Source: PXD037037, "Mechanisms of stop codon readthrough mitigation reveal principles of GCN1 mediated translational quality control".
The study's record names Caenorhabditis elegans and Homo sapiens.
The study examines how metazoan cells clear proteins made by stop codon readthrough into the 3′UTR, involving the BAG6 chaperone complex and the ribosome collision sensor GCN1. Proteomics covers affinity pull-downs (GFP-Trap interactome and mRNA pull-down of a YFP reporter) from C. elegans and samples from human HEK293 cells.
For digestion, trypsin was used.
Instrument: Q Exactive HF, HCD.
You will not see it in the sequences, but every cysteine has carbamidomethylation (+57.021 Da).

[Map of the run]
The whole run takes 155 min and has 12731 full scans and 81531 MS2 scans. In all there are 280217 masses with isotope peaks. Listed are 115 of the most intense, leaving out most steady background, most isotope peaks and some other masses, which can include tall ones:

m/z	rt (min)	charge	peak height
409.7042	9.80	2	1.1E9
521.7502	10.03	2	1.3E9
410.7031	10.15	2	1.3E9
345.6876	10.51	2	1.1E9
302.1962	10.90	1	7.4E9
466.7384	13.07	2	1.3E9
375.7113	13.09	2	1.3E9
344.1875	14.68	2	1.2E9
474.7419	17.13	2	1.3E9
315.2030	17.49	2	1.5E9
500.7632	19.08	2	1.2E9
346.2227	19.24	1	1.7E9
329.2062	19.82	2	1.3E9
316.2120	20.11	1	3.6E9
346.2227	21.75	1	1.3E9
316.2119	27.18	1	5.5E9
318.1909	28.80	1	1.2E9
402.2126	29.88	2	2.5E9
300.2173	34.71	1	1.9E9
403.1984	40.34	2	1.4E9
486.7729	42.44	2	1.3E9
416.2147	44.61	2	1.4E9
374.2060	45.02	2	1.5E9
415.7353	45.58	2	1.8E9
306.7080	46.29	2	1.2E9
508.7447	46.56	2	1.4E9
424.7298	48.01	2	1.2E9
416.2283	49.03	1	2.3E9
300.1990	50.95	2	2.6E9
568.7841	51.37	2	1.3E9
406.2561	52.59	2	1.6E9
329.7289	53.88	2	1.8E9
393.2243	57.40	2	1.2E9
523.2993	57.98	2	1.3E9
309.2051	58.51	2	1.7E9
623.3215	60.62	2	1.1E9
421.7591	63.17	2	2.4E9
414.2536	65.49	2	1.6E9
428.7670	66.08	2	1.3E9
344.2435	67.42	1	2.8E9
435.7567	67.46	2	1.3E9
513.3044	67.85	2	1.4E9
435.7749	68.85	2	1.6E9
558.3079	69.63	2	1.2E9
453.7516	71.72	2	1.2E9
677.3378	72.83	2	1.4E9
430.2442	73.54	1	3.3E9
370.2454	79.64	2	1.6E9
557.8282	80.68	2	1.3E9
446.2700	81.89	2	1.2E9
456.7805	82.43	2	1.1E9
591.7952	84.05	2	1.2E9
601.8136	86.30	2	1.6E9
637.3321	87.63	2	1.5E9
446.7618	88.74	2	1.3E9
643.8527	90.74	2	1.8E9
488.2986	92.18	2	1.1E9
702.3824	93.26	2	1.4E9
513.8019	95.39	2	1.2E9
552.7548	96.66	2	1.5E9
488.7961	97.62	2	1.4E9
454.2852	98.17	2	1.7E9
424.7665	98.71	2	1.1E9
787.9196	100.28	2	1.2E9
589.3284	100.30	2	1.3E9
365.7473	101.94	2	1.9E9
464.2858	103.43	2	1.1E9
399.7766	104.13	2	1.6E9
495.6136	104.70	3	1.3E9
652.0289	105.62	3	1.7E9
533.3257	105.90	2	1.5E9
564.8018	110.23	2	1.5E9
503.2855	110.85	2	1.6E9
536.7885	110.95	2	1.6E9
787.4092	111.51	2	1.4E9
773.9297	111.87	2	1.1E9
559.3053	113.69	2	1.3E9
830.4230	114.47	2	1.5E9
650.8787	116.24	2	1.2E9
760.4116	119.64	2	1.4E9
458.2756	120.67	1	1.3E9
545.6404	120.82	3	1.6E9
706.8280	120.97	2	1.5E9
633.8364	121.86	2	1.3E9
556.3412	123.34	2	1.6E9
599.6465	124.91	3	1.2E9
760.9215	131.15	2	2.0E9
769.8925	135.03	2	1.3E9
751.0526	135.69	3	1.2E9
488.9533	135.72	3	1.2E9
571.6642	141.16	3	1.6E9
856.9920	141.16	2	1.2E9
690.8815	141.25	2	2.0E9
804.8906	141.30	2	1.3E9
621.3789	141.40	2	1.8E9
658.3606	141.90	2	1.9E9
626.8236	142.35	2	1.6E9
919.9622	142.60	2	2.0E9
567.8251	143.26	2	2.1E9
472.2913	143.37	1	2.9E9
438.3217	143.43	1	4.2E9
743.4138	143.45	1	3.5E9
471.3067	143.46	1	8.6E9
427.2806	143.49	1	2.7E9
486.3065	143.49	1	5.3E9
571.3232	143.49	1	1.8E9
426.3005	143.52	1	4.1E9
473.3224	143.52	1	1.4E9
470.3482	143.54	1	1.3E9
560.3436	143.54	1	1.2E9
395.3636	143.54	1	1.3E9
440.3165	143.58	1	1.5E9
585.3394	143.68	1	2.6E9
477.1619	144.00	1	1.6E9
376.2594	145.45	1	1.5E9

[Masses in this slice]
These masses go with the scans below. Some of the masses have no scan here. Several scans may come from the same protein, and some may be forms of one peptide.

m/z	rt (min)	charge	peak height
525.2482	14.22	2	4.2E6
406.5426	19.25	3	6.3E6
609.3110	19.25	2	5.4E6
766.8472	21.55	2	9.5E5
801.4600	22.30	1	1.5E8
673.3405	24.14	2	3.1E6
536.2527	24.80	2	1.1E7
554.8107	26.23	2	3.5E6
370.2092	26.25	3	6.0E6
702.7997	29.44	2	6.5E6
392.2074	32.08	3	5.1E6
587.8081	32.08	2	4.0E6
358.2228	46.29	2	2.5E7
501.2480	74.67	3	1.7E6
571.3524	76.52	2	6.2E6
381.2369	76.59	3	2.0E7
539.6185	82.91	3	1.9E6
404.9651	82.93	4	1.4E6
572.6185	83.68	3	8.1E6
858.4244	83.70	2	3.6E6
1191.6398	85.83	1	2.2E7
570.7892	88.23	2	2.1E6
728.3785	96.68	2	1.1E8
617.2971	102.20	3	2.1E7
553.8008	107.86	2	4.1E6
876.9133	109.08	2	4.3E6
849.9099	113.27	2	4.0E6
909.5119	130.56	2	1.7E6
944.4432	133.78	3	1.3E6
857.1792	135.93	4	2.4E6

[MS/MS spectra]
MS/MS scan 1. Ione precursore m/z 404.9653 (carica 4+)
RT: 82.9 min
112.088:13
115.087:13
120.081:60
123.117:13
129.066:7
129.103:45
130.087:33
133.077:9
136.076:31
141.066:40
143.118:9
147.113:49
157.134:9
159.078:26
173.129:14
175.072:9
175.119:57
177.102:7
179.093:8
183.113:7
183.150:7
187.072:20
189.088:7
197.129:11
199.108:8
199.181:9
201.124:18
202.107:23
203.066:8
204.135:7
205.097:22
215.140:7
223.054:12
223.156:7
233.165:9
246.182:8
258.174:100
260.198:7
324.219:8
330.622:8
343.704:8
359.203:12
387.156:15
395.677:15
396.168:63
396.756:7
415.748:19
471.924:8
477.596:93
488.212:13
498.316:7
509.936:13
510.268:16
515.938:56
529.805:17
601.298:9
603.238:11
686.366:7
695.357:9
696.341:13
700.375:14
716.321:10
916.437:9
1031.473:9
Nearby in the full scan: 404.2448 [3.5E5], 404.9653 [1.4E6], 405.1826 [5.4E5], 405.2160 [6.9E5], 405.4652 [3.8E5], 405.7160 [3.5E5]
Best match: ADSERDILSDALRR [95%]
Fragment assignments:
112.088  imm(R-NH3)
159.078  a2+
175.119  y1+
187.072  b2+
258.174  y4++
359.203  y6++
415.748  y7++
477.596  y12+++
488.212  int(DSER)
498.316  y4-NH3+
515.938  y13+++
529.805  y9++
700.375  y6-NH3+

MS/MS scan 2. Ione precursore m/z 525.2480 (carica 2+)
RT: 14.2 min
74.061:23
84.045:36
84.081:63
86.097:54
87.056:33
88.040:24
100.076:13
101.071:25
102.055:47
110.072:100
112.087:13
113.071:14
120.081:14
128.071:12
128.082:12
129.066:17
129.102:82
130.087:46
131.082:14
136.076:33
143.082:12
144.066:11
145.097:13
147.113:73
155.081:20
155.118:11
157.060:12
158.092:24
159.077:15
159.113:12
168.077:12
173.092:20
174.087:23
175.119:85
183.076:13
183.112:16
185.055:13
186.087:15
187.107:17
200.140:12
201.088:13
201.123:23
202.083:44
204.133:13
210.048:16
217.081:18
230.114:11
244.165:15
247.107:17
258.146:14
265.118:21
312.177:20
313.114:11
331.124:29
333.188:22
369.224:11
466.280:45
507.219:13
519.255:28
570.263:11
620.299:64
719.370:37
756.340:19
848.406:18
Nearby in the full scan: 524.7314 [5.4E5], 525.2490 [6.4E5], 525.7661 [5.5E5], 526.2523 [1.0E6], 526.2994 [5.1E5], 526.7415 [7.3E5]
Best match: NSEVTGEASR [99%]
Fragment assignments:
74.061  imm(T)
84.045  imm(E-H2O)
87.056  a1+
102.055  imm(E)
112.087  imm(R-NH3)
158.092  y1-NH3+
174.087  a2+
175.119  y1+
185.055  b2-NH3+
202.083  b2+
258.146  int(VTG)
313.114  b3-H2O+
331.124  b3+
333.188  y3+
519.255  y5+
620.299  y6+
719.370  y7+
848.406  y8+

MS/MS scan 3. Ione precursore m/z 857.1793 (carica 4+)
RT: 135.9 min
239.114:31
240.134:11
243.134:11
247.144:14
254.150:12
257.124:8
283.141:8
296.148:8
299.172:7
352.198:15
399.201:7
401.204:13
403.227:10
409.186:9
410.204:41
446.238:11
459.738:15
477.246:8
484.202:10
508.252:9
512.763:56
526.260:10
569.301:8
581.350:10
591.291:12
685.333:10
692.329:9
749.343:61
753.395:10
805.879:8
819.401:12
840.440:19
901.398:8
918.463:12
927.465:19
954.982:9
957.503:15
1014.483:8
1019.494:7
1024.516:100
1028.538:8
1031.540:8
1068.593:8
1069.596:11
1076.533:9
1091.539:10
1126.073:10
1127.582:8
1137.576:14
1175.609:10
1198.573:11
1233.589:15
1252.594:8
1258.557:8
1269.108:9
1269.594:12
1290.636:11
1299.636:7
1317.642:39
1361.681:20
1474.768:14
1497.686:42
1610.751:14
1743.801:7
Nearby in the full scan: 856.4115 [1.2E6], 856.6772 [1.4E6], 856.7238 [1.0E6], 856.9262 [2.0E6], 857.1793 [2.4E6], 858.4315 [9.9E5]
Best match: GAAGSTVFVPAAEDIESRGGGEIDIPSSGDVIHGR isolated at M+2 [90%]
Fragment assignments:
239.114  b4-H2O+
240.134  int(PAA)
257.124  b4+
484.202  int(PAAED)
512.763  y10++
526.260  b7-H2O+
569.301  y11++
581.350  y5+
753.395  y7+
840.440  y8+
927.465  y9+
954.982  y19++
1019.494  y20++
1024.516  y10+
1233.589  y24++
1269.108  y25++
1317.642  y26++

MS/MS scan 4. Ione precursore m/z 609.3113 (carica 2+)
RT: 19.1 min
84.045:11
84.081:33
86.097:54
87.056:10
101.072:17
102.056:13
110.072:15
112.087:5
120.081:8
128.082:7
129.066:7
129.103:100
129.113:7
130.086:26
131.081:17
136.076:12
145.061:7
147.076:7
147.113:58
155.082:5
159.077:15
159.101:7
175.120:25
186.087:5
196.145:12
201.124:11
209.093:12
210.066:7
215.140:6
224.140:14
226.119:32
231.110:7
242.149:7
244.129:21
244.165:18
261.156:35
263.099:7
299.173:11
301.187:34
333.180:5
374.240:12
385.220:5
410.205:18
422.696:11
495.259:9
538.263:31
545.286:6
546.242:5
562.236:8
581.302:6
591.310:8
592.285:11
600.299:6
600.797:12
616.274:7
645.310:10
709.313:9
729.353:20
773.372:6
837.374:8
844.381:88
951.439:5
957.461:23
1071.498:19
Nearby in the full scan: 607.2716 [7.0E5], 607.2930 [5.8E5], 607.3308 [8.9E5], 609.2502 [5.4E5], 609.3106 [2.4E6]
Best match: LDRTQDDLNK [99%]
Fragment assignments:
84.045  imm(Q-NH3)
84.081  imm(K-NH3)
86.097  imm(L/I)
87.056  imm(N)
101.072  imm(Q)
112.087  imm(R-NH3)
129.103  y1-H2O+
129.113  imm(R)
130.086  y1-NH3+
147.113  y1+
201.124  a2+
244.129  y2-NH3+
261.156  y2+
374.240  y3+
385.220  b3+
422.696  b7++
495.259  y8++
600.299  precursor-H2O++
600.797  precursor-NH3++
729.353  b6+
844.381  b7+
957.461  b8+
1071.498  b9+

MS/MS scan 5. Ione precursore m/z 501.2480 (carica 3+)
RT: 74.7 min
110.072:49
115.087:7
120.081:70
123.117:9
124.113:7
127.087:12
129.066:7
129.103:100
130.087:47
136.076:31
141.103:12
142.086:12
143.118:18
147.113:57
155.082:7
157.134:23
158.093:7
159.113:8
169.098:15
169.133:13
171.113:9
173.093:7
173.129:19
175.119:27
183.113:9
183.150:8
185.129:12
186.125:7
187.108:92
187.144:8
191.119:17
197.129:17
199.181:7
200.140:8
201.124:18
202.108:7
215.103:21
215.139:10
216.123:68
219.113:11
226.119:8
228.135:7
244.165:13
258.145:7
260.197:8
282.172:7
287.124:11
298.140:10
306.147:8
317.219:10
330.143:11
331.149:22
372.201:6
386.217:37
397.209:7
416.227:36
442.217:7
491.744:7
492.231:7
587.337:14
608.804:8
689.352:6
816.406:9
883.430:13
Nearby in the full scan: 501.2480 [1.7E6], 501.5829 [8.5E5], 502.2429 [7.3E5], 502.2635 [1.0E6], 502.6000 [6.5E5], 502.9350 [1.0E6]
Best match: DVAFSVGHEQDGIK [99%]
Fragment assignments:
110.072  imm(H)
120.081  imm(F)
129.103  y1-H2O+
130.087  y1-NH3+
147.113  y1+
159.113  y3++
187.108  a2+
215.103  b2+
258.145  a3+
260.197  y2+
306.147  int(AFS)
317.219  y3+
442.217  y8++
608.804  y11++
689.352  y6+
883.430  y8+

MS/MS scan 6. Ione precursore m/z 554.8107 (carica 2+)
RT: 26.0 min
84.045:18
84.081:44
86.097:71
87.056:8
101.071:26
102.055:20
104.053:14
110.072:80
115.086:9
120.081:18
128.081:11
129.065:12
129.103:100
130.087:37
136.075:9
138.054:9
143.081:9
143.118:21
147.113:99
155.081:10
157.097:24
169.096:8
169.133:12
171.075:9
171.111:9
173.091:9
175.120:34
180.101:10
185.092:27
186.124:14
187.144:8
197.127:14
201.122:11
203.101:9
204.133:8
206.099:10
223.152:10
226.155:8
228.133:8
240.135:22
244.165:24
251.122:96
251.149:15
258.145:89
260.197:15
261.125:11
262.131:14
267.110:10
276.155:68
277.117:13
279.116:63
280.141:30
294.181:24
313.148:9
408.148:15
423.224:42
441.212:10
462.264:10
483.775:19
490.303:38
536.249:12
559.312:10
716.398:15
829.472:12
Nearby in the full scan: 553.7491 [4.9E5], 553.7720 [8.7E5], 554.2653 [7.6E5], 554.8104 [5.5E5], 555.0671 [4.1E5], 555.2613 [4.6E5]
Best match: AAHLAEQQLK [99%]
Fragment assignments:
84.045  imm(E-H2O)
84.081  imm(K-NH3)
86.097  imm(L/I)
101.071  imm(Q)
102.055  imm(E)
110.072  imm(H)
115.086  a2+
129.103  y1-H2O+
130.087  y1-NH3+
143.081  b2+
147.113  y1+
260.197  y2+
262.131  b3-H2O+
280.141  b3+
483.775  y8++
716.398  y6+
829.472  y7+

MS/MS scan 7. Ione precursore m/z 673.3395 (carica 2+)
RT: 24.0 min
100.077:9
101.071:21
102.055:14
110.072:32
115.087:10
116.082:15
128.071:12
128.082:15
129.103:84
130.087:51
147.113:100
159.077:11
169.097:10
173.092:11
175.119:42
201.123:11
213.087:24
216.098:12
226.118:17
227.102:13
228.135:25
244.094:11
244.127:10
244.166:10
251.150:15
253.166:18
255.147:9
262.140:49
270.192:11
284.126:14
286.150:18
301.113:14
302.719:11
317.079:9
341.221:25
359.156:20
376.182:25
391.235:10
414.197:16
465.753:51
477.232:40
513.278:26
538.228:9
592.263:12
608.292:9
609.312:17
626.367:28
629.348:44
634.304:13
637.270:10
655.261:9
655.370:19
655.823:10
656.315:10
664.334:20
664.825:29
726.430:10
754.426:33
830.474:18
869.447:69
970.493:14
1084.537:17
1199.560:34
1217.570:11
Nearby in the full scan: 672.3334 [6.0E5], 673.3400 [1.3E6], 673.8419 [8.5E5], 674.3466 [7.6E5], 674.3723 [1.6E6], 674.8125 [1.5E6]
Best match: LRNELQDTNDK [99%]
Fragment assignments:
101.071  imm(Q)
102.055  imm(E)
129.103  y1-H2O+
130.087  y1-NH3+
147.113  y1+
216.098  int(TN)
244.094  int(NE)
244.127  y2-H2O+
253.166  b2-NH3+
262.140  y2+
270.192  b2+
359.156  y3-NH3+
376.182  y3+
477.232  y4+
513.278  b4+
592.263  y5+
608.292  y10-NH3++
626.367  b5+
664.334  precursor-H2O++
664.825  precursor-NH3++
726.430  a6+
754.426  b6+
869.447  b7+
970.493  b8+
1084.537  b9+
1199.560  b10+

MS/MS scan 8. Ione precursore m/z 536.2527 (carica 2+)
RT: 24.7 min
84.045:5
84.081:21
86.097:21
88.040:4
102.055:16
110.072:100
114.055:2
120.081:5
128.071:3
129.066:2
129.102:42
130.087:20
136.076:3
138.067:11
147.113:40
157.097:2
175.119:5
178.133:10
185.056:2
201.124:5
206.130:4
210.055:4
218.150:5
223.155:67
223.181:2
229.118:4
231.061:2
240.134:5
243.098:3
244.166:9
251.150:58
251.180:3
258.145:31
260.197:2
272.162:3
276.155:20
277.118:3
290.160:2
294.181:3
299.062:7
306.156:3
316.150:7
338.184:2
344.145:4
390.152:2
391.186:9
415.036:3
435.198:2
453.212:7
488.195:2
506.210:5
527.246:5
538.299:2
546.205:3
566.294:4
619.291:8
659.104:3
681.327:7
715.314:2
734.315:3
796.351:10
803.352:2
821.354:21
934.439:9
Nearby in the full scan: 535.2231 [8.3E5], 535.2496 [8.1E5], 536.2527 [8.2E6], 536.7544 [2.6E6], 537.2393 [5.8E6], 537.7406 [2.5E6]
Best match: HLSDLDDEK [99%]
Fragment assignments:
84.045  imm(E-H2O)
84.081  imm(K-NH3)
86.097  imm(L/I)
88.040  imm(D)
102.055  imm(E)
110.072  imm(H)
129.102  y1-H2O+
130.087  y1-NH3+
147.113  y1+
201.124  int(LS)
223.155  a2+
229.118  int(DL)
231.061  int(DD)
251.150  b2+
258.145  y2-H2O+
276.155  y2+
316.150  int(LSD)
338.184  b3+
344.145  int(DLD)
391.186  y3+
435.198  b4-H2O+
453.212  b4+
488.195  y4-H2O+
506.210  y4+
527.246  precursor-H2O++
538.299  a5+
566.294  b5+
619.291  y5+
681.327  b6+
734.315  y6+
796.351  b7+
803.352  y7-H2O+
821.354  y7+
934.439  y8+

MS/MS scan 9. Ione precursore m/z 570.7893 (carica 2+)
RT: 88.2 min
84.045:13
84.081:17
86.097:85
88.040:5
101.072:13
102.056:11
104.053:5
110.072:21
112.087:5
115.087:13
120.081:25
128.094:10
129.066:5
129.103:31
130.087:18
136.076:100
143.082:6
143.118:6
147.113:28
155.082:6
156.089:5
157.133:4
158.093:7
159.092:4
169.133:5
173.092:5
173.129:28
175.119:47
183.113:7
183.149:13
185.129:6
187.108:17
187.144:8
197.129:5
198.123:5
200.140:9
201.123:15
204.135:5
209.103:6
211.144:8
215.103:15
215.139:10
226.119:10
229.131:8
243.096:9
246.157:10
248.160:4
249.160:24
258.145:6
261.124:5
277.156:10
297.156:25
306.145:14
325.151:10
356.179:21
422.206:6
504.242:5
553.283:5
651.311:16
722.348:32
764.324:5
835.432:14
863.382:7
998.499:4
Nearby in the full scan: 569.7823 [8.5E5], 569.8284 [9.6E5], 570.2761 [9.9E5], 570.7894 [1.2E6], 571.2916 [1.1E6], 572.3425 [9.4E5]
Best match: AAYLAFEEAR [99%]
Fragment assignments:
84.045  imm(E-H2O)
86.097  imm(L/I)
102.056  imm(E)
112.087  imm(R-NH3)
115.087  a2+
120.081  imm(F)
136.076  imm(Y)
143.082  b2+
157.133  int(LA-CO)
158.093  y1-NH3+
175.119  y1+
185.129  int(LA)
229.131  y2-NH3+
246.157  y2+
249.160  int(YL-CO)
277.156  int(YL)
306.145  b3+
504.242  y4+
651.311  y5+
722.348  y6+
835.432  y7+
998.499  y8+

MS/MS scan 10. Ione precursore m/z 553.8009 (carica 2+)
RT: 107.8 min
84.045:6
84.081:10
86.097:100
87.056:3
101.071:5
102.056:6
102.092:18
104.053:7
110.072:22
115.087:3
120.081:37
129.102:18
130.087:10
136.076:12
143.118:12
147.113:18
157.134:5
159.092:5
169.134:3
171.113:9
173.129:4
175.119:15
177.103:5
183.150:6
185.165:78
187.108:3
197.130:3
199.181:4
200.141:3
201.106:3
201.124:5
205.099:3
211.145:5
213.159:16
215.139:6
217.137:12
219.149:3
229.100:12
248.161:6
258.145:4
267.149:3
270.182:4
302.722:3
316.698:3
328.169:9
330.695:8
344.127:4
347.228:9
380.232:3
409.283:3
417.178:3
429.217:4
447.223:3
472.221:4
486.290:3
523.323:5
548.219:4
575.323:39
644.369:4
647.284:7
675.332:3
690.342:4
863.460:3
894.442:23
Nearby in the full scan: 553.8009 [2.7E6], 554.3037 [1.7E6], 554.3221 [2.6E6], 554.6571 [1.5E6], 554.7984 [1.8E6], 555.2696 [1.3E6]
Best match: VIGFDPMVTK [99%]
Fragment assignments:
84.081  imm(K-NH3)
86.097  imm(L/I)
104.053  imm(M)
120.081  imm(F)
129.102  y1-H2O+
130.087  y1-NH3+
143.118  int(IG-CO)
147.113  y1+
171.113  int(IG)
173.129  int(VT-CO)
177.103  int(GF-CO)
185.165  a2+
201.106  int(PM-CO)
201.124  int(VT)
205.099  int(GF)
213.159  b2+
229.100  int(PM)
248.161  y2+
270.182  b3+
328.169  int(PMV)
344.127  int(DPM)
347.228  y3+
417.178  int(GFDP)
429.217  int(PMVT)
575.323  y5+
690.342  y6+
894.442  y8+

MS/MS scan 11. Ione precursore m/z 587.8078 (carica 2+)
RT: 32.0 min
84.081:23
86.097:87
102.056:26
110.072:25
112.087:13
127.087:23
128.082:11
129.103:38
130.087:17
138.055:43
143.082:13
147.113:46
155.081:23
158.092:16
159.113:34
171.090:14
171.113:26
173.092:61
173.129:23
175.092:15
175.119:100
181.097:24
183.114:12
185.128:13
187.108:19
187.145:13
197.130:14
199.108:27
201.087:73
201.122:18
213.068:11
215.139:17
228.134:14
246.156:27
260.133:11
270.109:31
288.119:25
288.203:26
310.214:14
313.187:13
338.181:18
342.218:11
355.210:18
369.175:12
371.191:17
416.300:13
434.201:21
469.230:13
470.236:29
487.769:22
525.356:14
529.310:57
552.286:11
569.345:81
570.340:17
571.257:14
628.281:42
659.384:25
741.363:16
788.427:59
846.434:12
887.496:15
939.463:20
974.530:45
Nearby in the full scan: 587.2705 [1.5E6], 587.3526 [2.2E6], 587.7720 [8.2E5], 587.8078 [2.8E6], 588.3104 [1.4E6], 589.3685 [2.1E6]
Best match: AESVENELRK [99%]
Fragment assignments:
84.081  imm(K-NH3)
86.097  imm(L/I)
102.056  imm(E)
112.087  imm(R-NH3)
129.103  y1-H2O+
130.087  y1-NH3+
147.113  y1+
173.092  a2+
201.087  b2+
270.109  b3-H2O+
288.119  b3+
369.175  b4-H2O+
416.300  y3+
487.769  y8++
552.286  y9++
659.384  y5+
788.427  y6+
887.496  y7+
974.530  y8+

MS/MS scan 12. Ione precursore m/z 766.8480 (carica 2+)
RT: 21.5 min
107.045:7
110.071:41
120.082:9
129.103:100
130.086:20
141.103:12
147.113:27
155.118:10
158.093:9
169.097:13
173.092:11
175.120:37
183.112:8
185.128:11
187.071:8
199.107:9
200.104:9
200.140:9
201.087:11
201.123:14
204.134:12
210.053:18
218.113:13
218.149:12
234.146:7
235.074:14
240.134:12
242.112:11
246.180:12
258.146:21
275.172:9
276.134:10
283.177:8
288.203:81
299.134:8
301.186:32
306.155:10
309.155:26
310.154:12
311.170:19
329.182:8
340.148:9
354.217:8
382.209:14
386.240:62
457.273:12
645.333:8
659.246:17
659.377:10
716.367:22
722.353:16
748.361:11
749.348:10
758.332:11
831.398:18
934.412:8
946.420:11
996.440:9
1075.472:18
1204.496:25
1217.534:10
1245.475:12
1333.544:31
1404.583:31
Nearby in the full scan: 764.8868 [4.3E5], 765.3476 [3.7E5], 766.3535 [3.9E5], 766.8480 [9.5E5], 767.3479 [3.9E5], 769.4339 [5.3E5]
Best match: KAEEEDDAQNDIR [99%]
Fragment assignments:
158.093  y1-NH3+
175.120  y1+
183.112  b2-NH3+
200.140  b2+
288.203  y2+
301.186  a3+
311.170  b3-H2O+
329.182  b3+
645.333  y5+
716.367  y6+
758.332  precursor-NH3++
831.398  y7+
946.420  y8+
1075.472  y9+
1204.496  y10+
1245.475  b11+
1333.544  y11+
1404.583  y12+

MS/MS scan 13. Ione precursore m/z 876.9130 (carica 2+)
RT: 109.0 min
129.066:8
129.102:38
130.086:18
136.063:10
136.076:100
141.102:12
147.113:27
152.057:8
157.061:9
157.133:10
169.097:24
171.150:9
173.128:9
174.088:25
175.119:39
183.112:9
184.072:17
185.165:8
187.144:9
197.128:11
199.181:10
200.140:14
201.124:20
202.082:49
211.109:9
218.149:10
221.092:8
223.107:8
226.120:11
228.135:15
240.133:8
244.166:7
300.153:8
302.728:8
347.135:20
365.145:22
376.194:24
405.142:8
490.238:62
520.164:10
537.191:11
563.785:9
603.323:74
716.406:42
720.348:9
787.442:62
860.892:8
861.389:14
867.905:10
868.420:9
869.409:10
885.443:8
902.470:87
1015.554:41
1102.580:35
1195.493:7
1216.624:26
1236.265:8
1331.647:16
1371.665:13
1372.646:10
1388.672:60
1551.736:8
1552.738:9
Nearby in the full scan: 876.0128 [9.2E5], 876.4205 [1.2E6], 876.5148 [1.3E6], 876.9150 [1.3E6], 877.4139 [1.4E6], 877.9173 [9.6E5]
Best match: NSYGDNSIDAIINGGSR [99%]
Fragment assignments:
136.076  imm(Y)
173.128  int(SI-CO)
174.088  a2+
175.119  y1+
183.112  int(SI-H2O)
184.072  b2-H2O+
200.140  int(IN-CO)
201.124  int(SI)
202.082  b2+
221.092  int(YG)
228.135  int(IN)
300.153  int(IDA)
347.135  b3-H2O+
365.145  b3+
376.194  y4+
405.142  b4-NH3+
490.238  y5+
520.164  b5-NH3+
537.191  b5+
603.323  y6+
716.406  y7+
787.442  y8+
867.905  precursor-H2O++
885.443  y9-NH3+
902.470  y9+
1015.554  y10+
1102.580  y11+
1216.624  y12+
1331.647  y13+
1371.665  y14-NH3+
1388.672  y14+
1551.736  y15+
1552.738  y15+ 13C

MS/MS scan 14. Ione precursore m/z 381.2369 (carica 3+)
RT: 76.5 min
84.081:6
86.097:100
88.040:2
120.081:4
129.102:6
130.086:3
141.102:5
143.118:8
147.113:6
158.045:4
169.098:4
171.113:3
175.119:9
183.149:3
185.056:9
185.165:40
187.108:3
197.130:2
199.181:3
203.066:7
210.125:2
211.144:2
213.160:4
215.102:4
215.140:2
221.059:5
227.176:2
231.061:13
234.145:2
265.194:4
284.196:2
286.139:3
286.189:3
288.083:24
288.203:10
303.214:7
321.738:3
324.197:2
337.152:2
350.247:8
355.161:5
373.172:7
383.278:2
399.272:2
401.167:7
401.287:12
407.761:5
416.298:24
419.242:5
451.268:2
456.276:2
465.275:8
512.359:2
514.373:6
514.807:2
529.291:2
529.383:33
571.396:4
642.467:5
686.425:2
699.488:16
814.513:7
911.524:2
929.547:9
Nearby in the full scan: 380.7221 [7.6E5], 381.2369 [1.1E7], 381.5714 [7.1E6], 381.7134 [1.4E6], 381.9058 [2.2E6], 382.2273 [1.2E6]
Best match: VVEDGILKLR [99%]
Fragment assignments:
84.081  imm(K-NH3)
86.097  imm(L/I)
88.040  imm(D)
143.118  int(GI-CO)
171.113  int(GI)
175.119  y1+
199.181  int(IL-CO)
227.176  int(IL)
265.194  y4++
284.196  int(GIL)
286.139  int(DGI)
288.203  y2+
321.738  y5++
350.247  y6++
399.272  y3-NH3+
401.167  int(VEDG)
407.761  y7++
416.298  y3+
419.242  b8-NH3++
512.359  y4-NH3+
529.383  y4+
642.467  y5+
699.488  y6+
814.513  y7+

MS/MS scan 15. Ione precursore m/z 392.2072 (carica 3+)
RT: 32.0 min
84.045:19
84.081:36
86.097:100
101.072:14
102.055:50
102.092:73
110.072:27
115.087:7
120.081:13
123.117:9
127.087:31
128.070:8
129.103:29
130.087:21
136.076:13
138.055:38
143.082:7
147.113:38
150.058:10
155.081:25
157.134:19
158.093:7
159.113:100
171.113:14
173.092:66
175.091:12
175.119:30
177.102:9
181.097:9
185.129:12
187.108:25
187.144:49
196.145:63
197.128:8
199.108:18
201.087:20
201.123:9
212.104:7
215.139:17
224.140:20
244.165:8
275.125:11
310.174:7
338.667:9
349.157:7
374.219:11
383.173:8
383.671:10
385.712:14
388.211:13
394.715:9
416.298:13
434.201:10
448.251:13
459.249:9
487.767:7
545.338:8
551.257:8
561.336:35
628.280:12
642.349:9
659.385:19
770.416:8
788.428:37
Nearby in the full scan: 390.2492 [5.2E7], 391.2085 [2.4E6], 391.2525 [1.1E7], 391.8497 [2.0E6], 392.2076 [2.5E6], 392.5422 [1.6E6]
Same neutral mass as scan 11, at another charge and at about the same time. Recurring here: scan 11's b2+, y1+, y3+, y5+, y6+ and y8++.
Best match: AESVENELRK [99%]
Fragment assignments:
84.045  imm(E-H2O)
84.081  imm(K-NH3)
86.097  imm(L/I)
102.055  imm(E)
129.103  y1-H2O+
130.087  y1-NH3+
147.113  y1+
173.092  a2+
201.087  b2+
385.712  y6-H2O++
394.715  y6++
416.298  y3+
487.767  y8++
545.338  y4+
659.385  y5+
770.416  y6-H2O+
788.428  y6+

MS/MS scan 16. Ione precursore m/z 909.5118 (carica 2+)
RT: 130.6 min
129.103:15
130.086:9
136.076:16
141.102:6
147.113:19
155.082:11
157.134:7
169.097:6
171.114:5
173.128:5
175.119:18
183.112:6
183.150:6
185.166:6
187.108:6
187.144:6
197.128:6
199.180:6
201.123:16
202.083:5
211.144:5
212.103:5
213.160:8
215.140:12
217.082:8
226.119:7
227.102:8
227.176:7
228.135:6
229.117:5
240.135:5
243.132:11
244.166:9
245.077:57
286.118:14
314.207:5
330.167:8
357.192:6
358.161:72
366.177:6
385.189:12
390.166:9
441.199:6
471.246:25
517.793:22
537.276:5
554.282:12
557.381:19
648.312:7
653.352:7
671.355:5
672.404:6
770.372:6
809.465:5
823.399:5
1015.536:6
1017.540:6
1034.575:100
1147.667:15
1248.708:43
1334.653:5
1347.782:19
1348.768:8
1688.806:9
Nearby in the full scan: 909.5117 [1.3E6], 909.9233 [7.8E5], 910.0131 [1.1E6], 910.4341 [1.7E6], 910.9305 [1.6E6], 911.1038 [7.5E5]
Best match: DELLVTLPQHDAVIVR [99%]
Fragment assignments:
171.114  int(AV)
173.128  int(VT-CO)
175.119  y1+
183.112  int(VT-H2O)
183.150  int(LP-CO)
185.166  int(LV-CO)
187.144  int(TL-CO)
197.128  int(TL-H2O)
199.180  int(LL-CO)
201.123  int(VT)
211.144  int(LP)
213.160  int(LV)
215.140  int(TL)
217.082  a2+
226.119  int(PQ)
227.176  int(LL)
243.132  int(EL)
245.077  b2+
314.207  int(LVT)
330.167  a3+
358.161  b3+
471.246  b4+
517.793  y9++
557.381  y5+
648.312  int(PQHDAV)
653.352  b6-H2O+
672.404  y6+
809.465  y7+
1017.540  y9-NH3+
1034.575  y9+
1147.667  y10+
1248.708  y11+
1347.782  y12+

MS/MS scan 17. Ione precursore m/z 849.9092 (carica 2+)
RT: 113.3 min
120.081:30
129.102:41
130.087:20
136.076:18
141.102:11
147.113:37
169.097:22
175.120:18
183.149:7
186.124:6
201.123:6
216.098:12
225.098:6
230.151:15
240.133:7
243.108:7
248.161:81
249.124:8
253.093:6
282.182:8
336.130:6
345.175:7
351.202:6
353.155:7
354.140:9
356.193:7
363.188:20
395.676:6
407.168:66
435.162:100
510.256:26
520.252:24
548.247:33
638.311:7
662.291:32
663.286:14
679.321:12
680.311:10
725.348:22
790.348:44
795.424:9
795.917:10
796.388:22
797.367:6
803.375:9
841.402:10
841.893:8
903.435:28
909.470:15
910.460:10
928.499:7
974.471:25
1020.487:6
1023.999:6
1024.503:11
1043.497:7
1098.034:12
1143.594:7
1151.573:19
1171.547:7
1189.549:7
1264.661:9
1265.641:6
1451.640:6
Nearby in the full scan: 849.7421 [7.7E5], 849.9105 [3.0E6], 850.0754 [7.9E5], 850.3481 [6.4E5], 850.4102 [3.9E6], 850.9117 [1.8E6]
Best match: (-17.03)-QADHLNQLASQFDTK [99%]
Fragment assignments:
120.081  imm(F)
129.102  y1-H2O+
130.087  y1-NH3+
147.113  y1+
216.098  int(SQ)
225.098  int(DH-CO)
230.151  y2-H2O+
243.108  int(NQ)
248.161  y2+
253.093  int(DH)
345.175  y3-H2O+
356.193  int(LNQ)
363.188  y3+
395.676  b7++
407.168  a4+
435.162  b4+
510.256  y4+
520.252  a5+
548.247  b5+
638.311  y5+
662.291  b6+
725.348  y6+
790.348  b7+
796.388  y7+
841.402  precursor-NH3++
903.435  b8+
909.470  y8+
974.471  b9+
1043.497  b10-H2O+
1151.573  y10+
1171.547  b11-H2O+
1189.549  b11+
1264.661  y11+

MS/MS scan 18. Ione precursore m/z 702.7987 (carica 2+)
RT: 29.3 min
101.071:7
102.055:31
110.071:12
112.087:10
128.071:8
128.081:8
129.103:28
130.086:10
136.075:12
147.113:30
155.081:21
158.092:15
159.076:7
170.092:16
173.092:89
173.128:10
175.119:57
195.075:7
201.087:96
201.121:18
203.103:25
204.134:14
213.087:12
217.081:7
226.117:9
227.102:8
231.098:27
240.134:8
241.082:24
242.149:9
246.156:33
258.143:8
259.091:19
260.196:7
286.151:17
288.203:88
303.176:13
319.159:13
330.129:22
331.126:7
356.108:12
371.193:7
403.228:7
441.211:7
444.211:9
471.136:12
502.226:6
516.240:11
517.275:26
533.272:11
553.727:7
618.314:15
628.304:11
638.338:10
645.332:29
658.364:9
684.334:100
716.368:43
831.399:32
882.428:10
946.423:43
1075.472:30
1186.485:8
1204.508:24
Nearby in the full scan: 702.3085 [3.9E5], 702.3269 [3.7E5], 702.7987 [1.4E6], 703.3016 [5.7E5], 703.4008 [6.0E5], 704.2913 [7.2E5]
Compared with scan 12, this peptide measures about 128.10 Da lighter. The peaks in common include scan 12's y1+, y2+, y5+, y6+, y7+, y8+, y9+ and y10+. Shifted by that mass: that scan's b3+ to 201.087 (b2+ here).
Best match: AEEEDDAQNDIR [99%]
Fragment assignments:
101.071  imm(Q)
102.055  imm(E)
112.087  imm(R-NH3)
158.092  y1-NH3+
173.092  a2+
175.119  y1+
201.087  b2+
231.098  int(EE-CO)
241.082  int(EE-H2O)
259.091  int(EE)
288.203  y2+
330.129  b3+
403.228  y3+
517.275  y4+
628.304  y5-NH3+
645.332  y5+
716.368  y6+
831.399  y7+
946.423  y8+
1075.472  y9+
1204.508  y10+

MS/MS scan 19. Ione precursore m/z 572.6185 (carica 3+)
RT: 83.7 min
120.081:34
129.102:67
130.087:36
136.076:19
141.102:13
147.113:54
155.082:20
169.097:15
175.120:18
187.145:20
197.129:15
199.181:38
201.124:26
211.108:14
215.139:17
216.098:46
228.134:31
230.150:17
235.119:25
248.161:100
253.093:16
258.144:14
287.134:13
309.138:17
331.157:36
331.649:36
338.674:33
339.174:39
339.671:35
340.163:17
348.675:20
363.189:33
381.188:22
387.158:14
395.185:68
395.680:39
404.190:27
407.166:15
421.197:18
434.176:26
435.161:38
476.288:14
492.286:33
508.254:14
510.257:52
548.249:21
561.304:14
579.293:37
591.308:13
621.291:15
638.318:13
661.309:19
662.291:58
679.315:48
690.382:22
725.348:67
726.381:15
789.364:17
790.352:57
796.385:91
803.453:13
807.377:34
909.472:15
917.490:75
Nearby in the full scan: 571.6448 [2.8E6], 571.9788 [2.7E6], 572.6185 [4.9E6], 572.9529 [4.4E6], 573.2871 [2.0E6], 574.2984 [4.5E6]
Relative to scan 17, this peptide measures about 17.03 Da heavier. Recurring here: that scan's y1+, y2+, y3+, y4+, y5+, y6+, y7+ and y8+. Shifted by that mass, divided by the ion's charge: scan 17's b6+ to 679.315, b7+ to 807.377, b7++ to 404.190.
Best match: QADHLNQLASQFDTK [99%]
Fragment assignments:
120.081  imm(F)
129.102  y1-H2O+
130.087  y1-NH3+
147.113  y1+
216.098  int(SQ)
228.134  int(LN)
230.150  y2-H2O+
248.161  y2+
253.093  int(DH)
287.134  a3+
331.157  b6-H2O++
331.649  b6-NH3++
340.163  b6++
363.189  y3+
395.185  b7-H2O++
395.680  b7-NH3++
404.190  b7++
434.176  b4-H2O+
435.161  b4-NH3+
510.257  y4+
548.249  b5-NH3+
621.291  y5-NH3+
638.318  y5+
661.309  b6-H2O+
662.291  b6-NH3+
679.315  b6+
725.348  y6+
789.364  b7-H2O+
790.352  b7-NH3+
796.385  y7+
807.377  b7+
909.472  y8+

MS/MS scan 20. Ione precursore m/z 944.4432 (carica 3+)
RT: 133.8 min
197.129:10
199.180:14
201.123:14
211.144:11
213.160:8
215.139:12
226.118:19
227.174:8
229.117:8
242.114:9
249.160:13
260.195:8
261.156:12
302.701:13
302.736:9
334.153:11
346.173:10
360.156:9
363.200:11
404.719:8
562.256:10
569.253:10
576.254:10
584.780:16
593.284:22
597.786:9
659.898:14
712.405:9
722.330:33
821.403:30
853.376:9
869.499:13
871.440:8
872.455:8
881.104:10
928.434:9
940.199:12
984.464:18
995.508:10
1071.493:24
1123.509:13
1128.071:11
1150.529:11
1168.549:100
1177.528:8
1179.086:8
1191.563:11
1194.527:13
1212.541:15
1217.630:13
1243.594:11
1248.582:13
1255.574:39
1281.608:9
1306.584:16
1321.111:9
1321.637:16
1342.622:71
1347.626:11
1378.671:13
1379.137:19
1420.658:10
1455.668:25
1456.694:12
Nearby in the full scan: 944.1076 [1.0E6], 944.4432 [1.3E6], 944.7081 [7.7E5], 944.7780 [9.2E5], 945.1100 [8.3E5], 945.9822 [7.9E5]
Best match: GPSYSTINGYTAYISSPSYVETESTR isolated at M+1 [90%]
Fragment assignments:
197.129  int(TI-H2O)
201.123  int(IS)
215.139  int(TI)
229.117  int(VE)
242.114  b3+
346.173  y3-NH3+
363.200  y3+
576.254  y5-NH3+
584.780  y10++
593.284  y5+
722.330  y6+
821.403  y7+
984.464  y8+
1071.493  y9+
1123.509  b11-H2O+
1150.529  y10-H2O+
1168.549  y10+
1194.527  b12-H2O+
1212.541  b12+
1255.574  y11+
1342.622  y12+
1455.668  y13+

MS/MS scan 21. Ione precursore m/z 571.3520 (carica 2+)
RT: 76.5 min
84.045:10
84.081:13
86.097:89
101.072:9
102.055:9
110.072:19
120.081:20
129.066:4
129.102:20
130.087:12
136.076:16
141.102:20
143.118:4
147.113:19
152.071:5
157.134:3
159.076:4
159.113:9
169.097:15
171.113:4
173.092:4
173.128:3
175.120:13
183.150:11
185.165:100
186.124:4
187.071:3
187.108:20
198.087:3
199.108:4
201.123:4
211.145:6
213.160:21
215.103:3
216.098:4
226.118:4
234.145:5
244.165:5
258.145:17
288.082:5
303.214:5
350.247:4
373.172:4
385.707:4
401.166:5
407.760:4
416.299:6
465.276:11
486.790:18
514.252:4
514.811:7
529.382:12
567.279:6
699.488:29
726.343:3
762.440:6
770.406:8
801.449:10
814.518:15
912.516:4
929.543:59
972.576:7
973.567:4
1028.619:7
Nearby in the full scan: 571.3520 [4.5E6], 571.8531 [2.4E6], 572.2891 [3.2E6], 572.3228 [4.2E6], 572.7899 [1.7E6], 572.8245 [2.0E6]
Same neutral mass as scan 14, at another charge and at about the same time. Shared peaks include scan 14's y1+, y3+, y4+, y6+, y6++, y7+ and y7++.
Best match: VVEDGILKLR [95%]
Fragment assignments:
84.045  imm(E-H2O)
84.081  imm(K-NH3)
86.097  imm(L/I)
102.055  imm(E)
175.120  y1+
350.247  y6++
401.166  int(VEDG)
407.760  y7++
416.299  y3+
529.382  y4+
699.488  y6+
814.518  y7+

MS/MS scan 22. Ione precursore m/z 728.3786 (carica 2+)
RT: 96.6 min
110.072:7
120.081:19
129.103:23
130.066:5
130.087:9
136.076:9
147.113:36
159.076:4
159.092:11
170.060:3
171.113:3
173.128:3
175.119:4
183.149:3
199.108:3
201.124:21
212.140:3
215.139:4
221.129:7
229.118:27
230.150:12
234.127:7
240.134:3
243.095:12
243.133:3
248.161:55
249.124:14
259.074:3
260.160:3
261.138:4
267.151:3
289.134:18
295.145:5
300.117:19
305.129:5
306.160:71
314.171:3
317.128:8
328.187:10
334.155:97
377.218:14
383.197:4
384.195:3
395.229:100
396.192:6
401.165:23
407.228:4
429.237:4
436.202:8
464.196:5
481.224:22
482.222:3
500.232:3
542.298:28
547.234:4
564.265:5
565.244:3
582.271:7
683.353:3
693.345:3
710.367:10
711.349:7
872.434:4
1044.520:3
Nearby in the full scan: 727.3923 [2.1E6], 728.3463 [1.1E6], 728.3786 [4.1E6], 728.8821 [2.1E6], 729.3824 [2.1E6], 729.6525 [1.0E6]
Best match: none found

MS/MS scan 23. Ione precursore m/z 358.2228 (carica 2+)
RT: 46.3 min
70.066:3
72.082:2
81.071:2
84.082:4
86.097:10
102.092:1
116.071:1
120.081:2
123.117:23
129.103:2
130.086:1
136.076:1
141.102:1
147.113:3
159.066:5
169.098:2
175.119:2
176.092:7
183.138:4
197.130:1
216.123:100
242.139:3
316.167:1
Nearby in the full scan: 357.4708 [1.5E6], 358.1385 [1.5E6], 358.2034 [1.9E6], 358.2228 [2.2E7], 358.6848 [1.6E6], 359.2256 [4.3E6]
Best match: no peptide assigned

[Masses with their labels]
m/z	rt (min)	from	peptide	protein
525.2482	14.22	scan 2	NSEVTGEASR	Serum response factor-binding protein 1 (G5EFM7)
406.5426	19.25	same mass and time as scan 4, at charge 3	LDRTQDDLNK	lfi-1
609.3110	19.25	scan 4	LDRTQDDLNK	lfi-1
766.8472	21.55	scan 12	KAEEEDDAQNDIR	ZK512.2
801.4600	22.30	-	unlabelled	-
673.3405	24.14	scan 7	LRNELQDTNDK	lfi-1
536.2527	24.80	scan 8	HLSDLDDEK	lfi-1
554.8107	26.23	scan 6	AAHLAEQQLK	lfi-1
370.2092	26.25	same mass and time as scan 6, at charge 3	AAHLAEQQLK	lfi-1
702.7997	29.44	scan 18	AEEEDDAQNDIR	ZK512.2
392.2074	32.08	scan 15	AESVENELRK	lfi-1
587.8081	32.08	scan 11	AESVENELRK	lfi-1
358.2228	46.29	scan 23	unlabelled	-
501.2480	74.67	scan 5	DVAFSVGHEQDGIK	pamn-1
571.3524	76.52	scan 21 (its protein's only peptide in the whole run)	VVEDGILKLR	CTNNA1 (rests on one peptide)
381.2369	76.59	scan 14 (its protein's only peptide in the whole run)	VVEDGILKLR	CTNNA1 (rests on one peptide)
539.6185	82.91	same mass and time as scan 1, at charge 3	ADSERDILSDALRR	lfi-1
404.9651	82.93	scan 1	ADSERDILSDALRR	lfi-1
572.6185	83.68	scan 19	QADHLNQLASQFDTK	lfi-1
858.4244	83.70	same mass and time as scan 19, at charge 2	QADHLNQLASQFDTK	lfi-1
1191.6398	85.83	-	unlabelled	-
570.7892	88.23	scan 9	AAYLAFEEAR	Coiled-coil domain-containing protein (Q9GUM1)
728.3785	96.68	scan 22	unlabelled	-
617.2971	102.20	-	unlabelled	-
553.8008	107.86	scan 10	VIGFDPMVTK	phdh-1
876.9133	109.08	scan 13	NSYGDNSIDAIINGGSR	lfi-1
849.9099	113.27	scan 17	(-17.03)-QADHLNQLASQFDTK	lfi-1
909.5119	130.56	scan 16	DELLVTLPQHDAVIVR	phdh-1
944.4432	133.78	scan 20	GPSYSTINGYTAYISSPSYVETESTR isolated at M+1	Aggrecan core protein (H2KZS2)
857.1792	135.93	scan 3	GAAGSTVFVPAAEDIESRGGGEIDIPSSGDVIHGR isolated at M+2	lfi-1

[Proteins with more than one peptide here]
- Scans 1, 3, 4, 6, 7, 8, 11, 13, 15, 17 and 19: 9 peptides of Rootletin-like coiled-coil domain-containing protein (lfi-1, H2L0I4). These scans cover residues 180-189, 823-832, 1070-1104, 1219-1227, 1468-1482, 1486-1496, 1588-1601, 1941-1950 and 2247-2263 of its 2392 residues.
- Scans 10 and 16: 2 peptides of D-3-phosphoglycerate dehydrogenase (phdh-1, O17626). These scans cover residues 38-53 and 171-180 of its 322 residues.
- Scans 12 and 18: 2 peptides of Probable ATP-dependent RNA helicase DDX55 homolog (ZK512.2, P34640). These scans cover residues 547-559 of its 578 residues.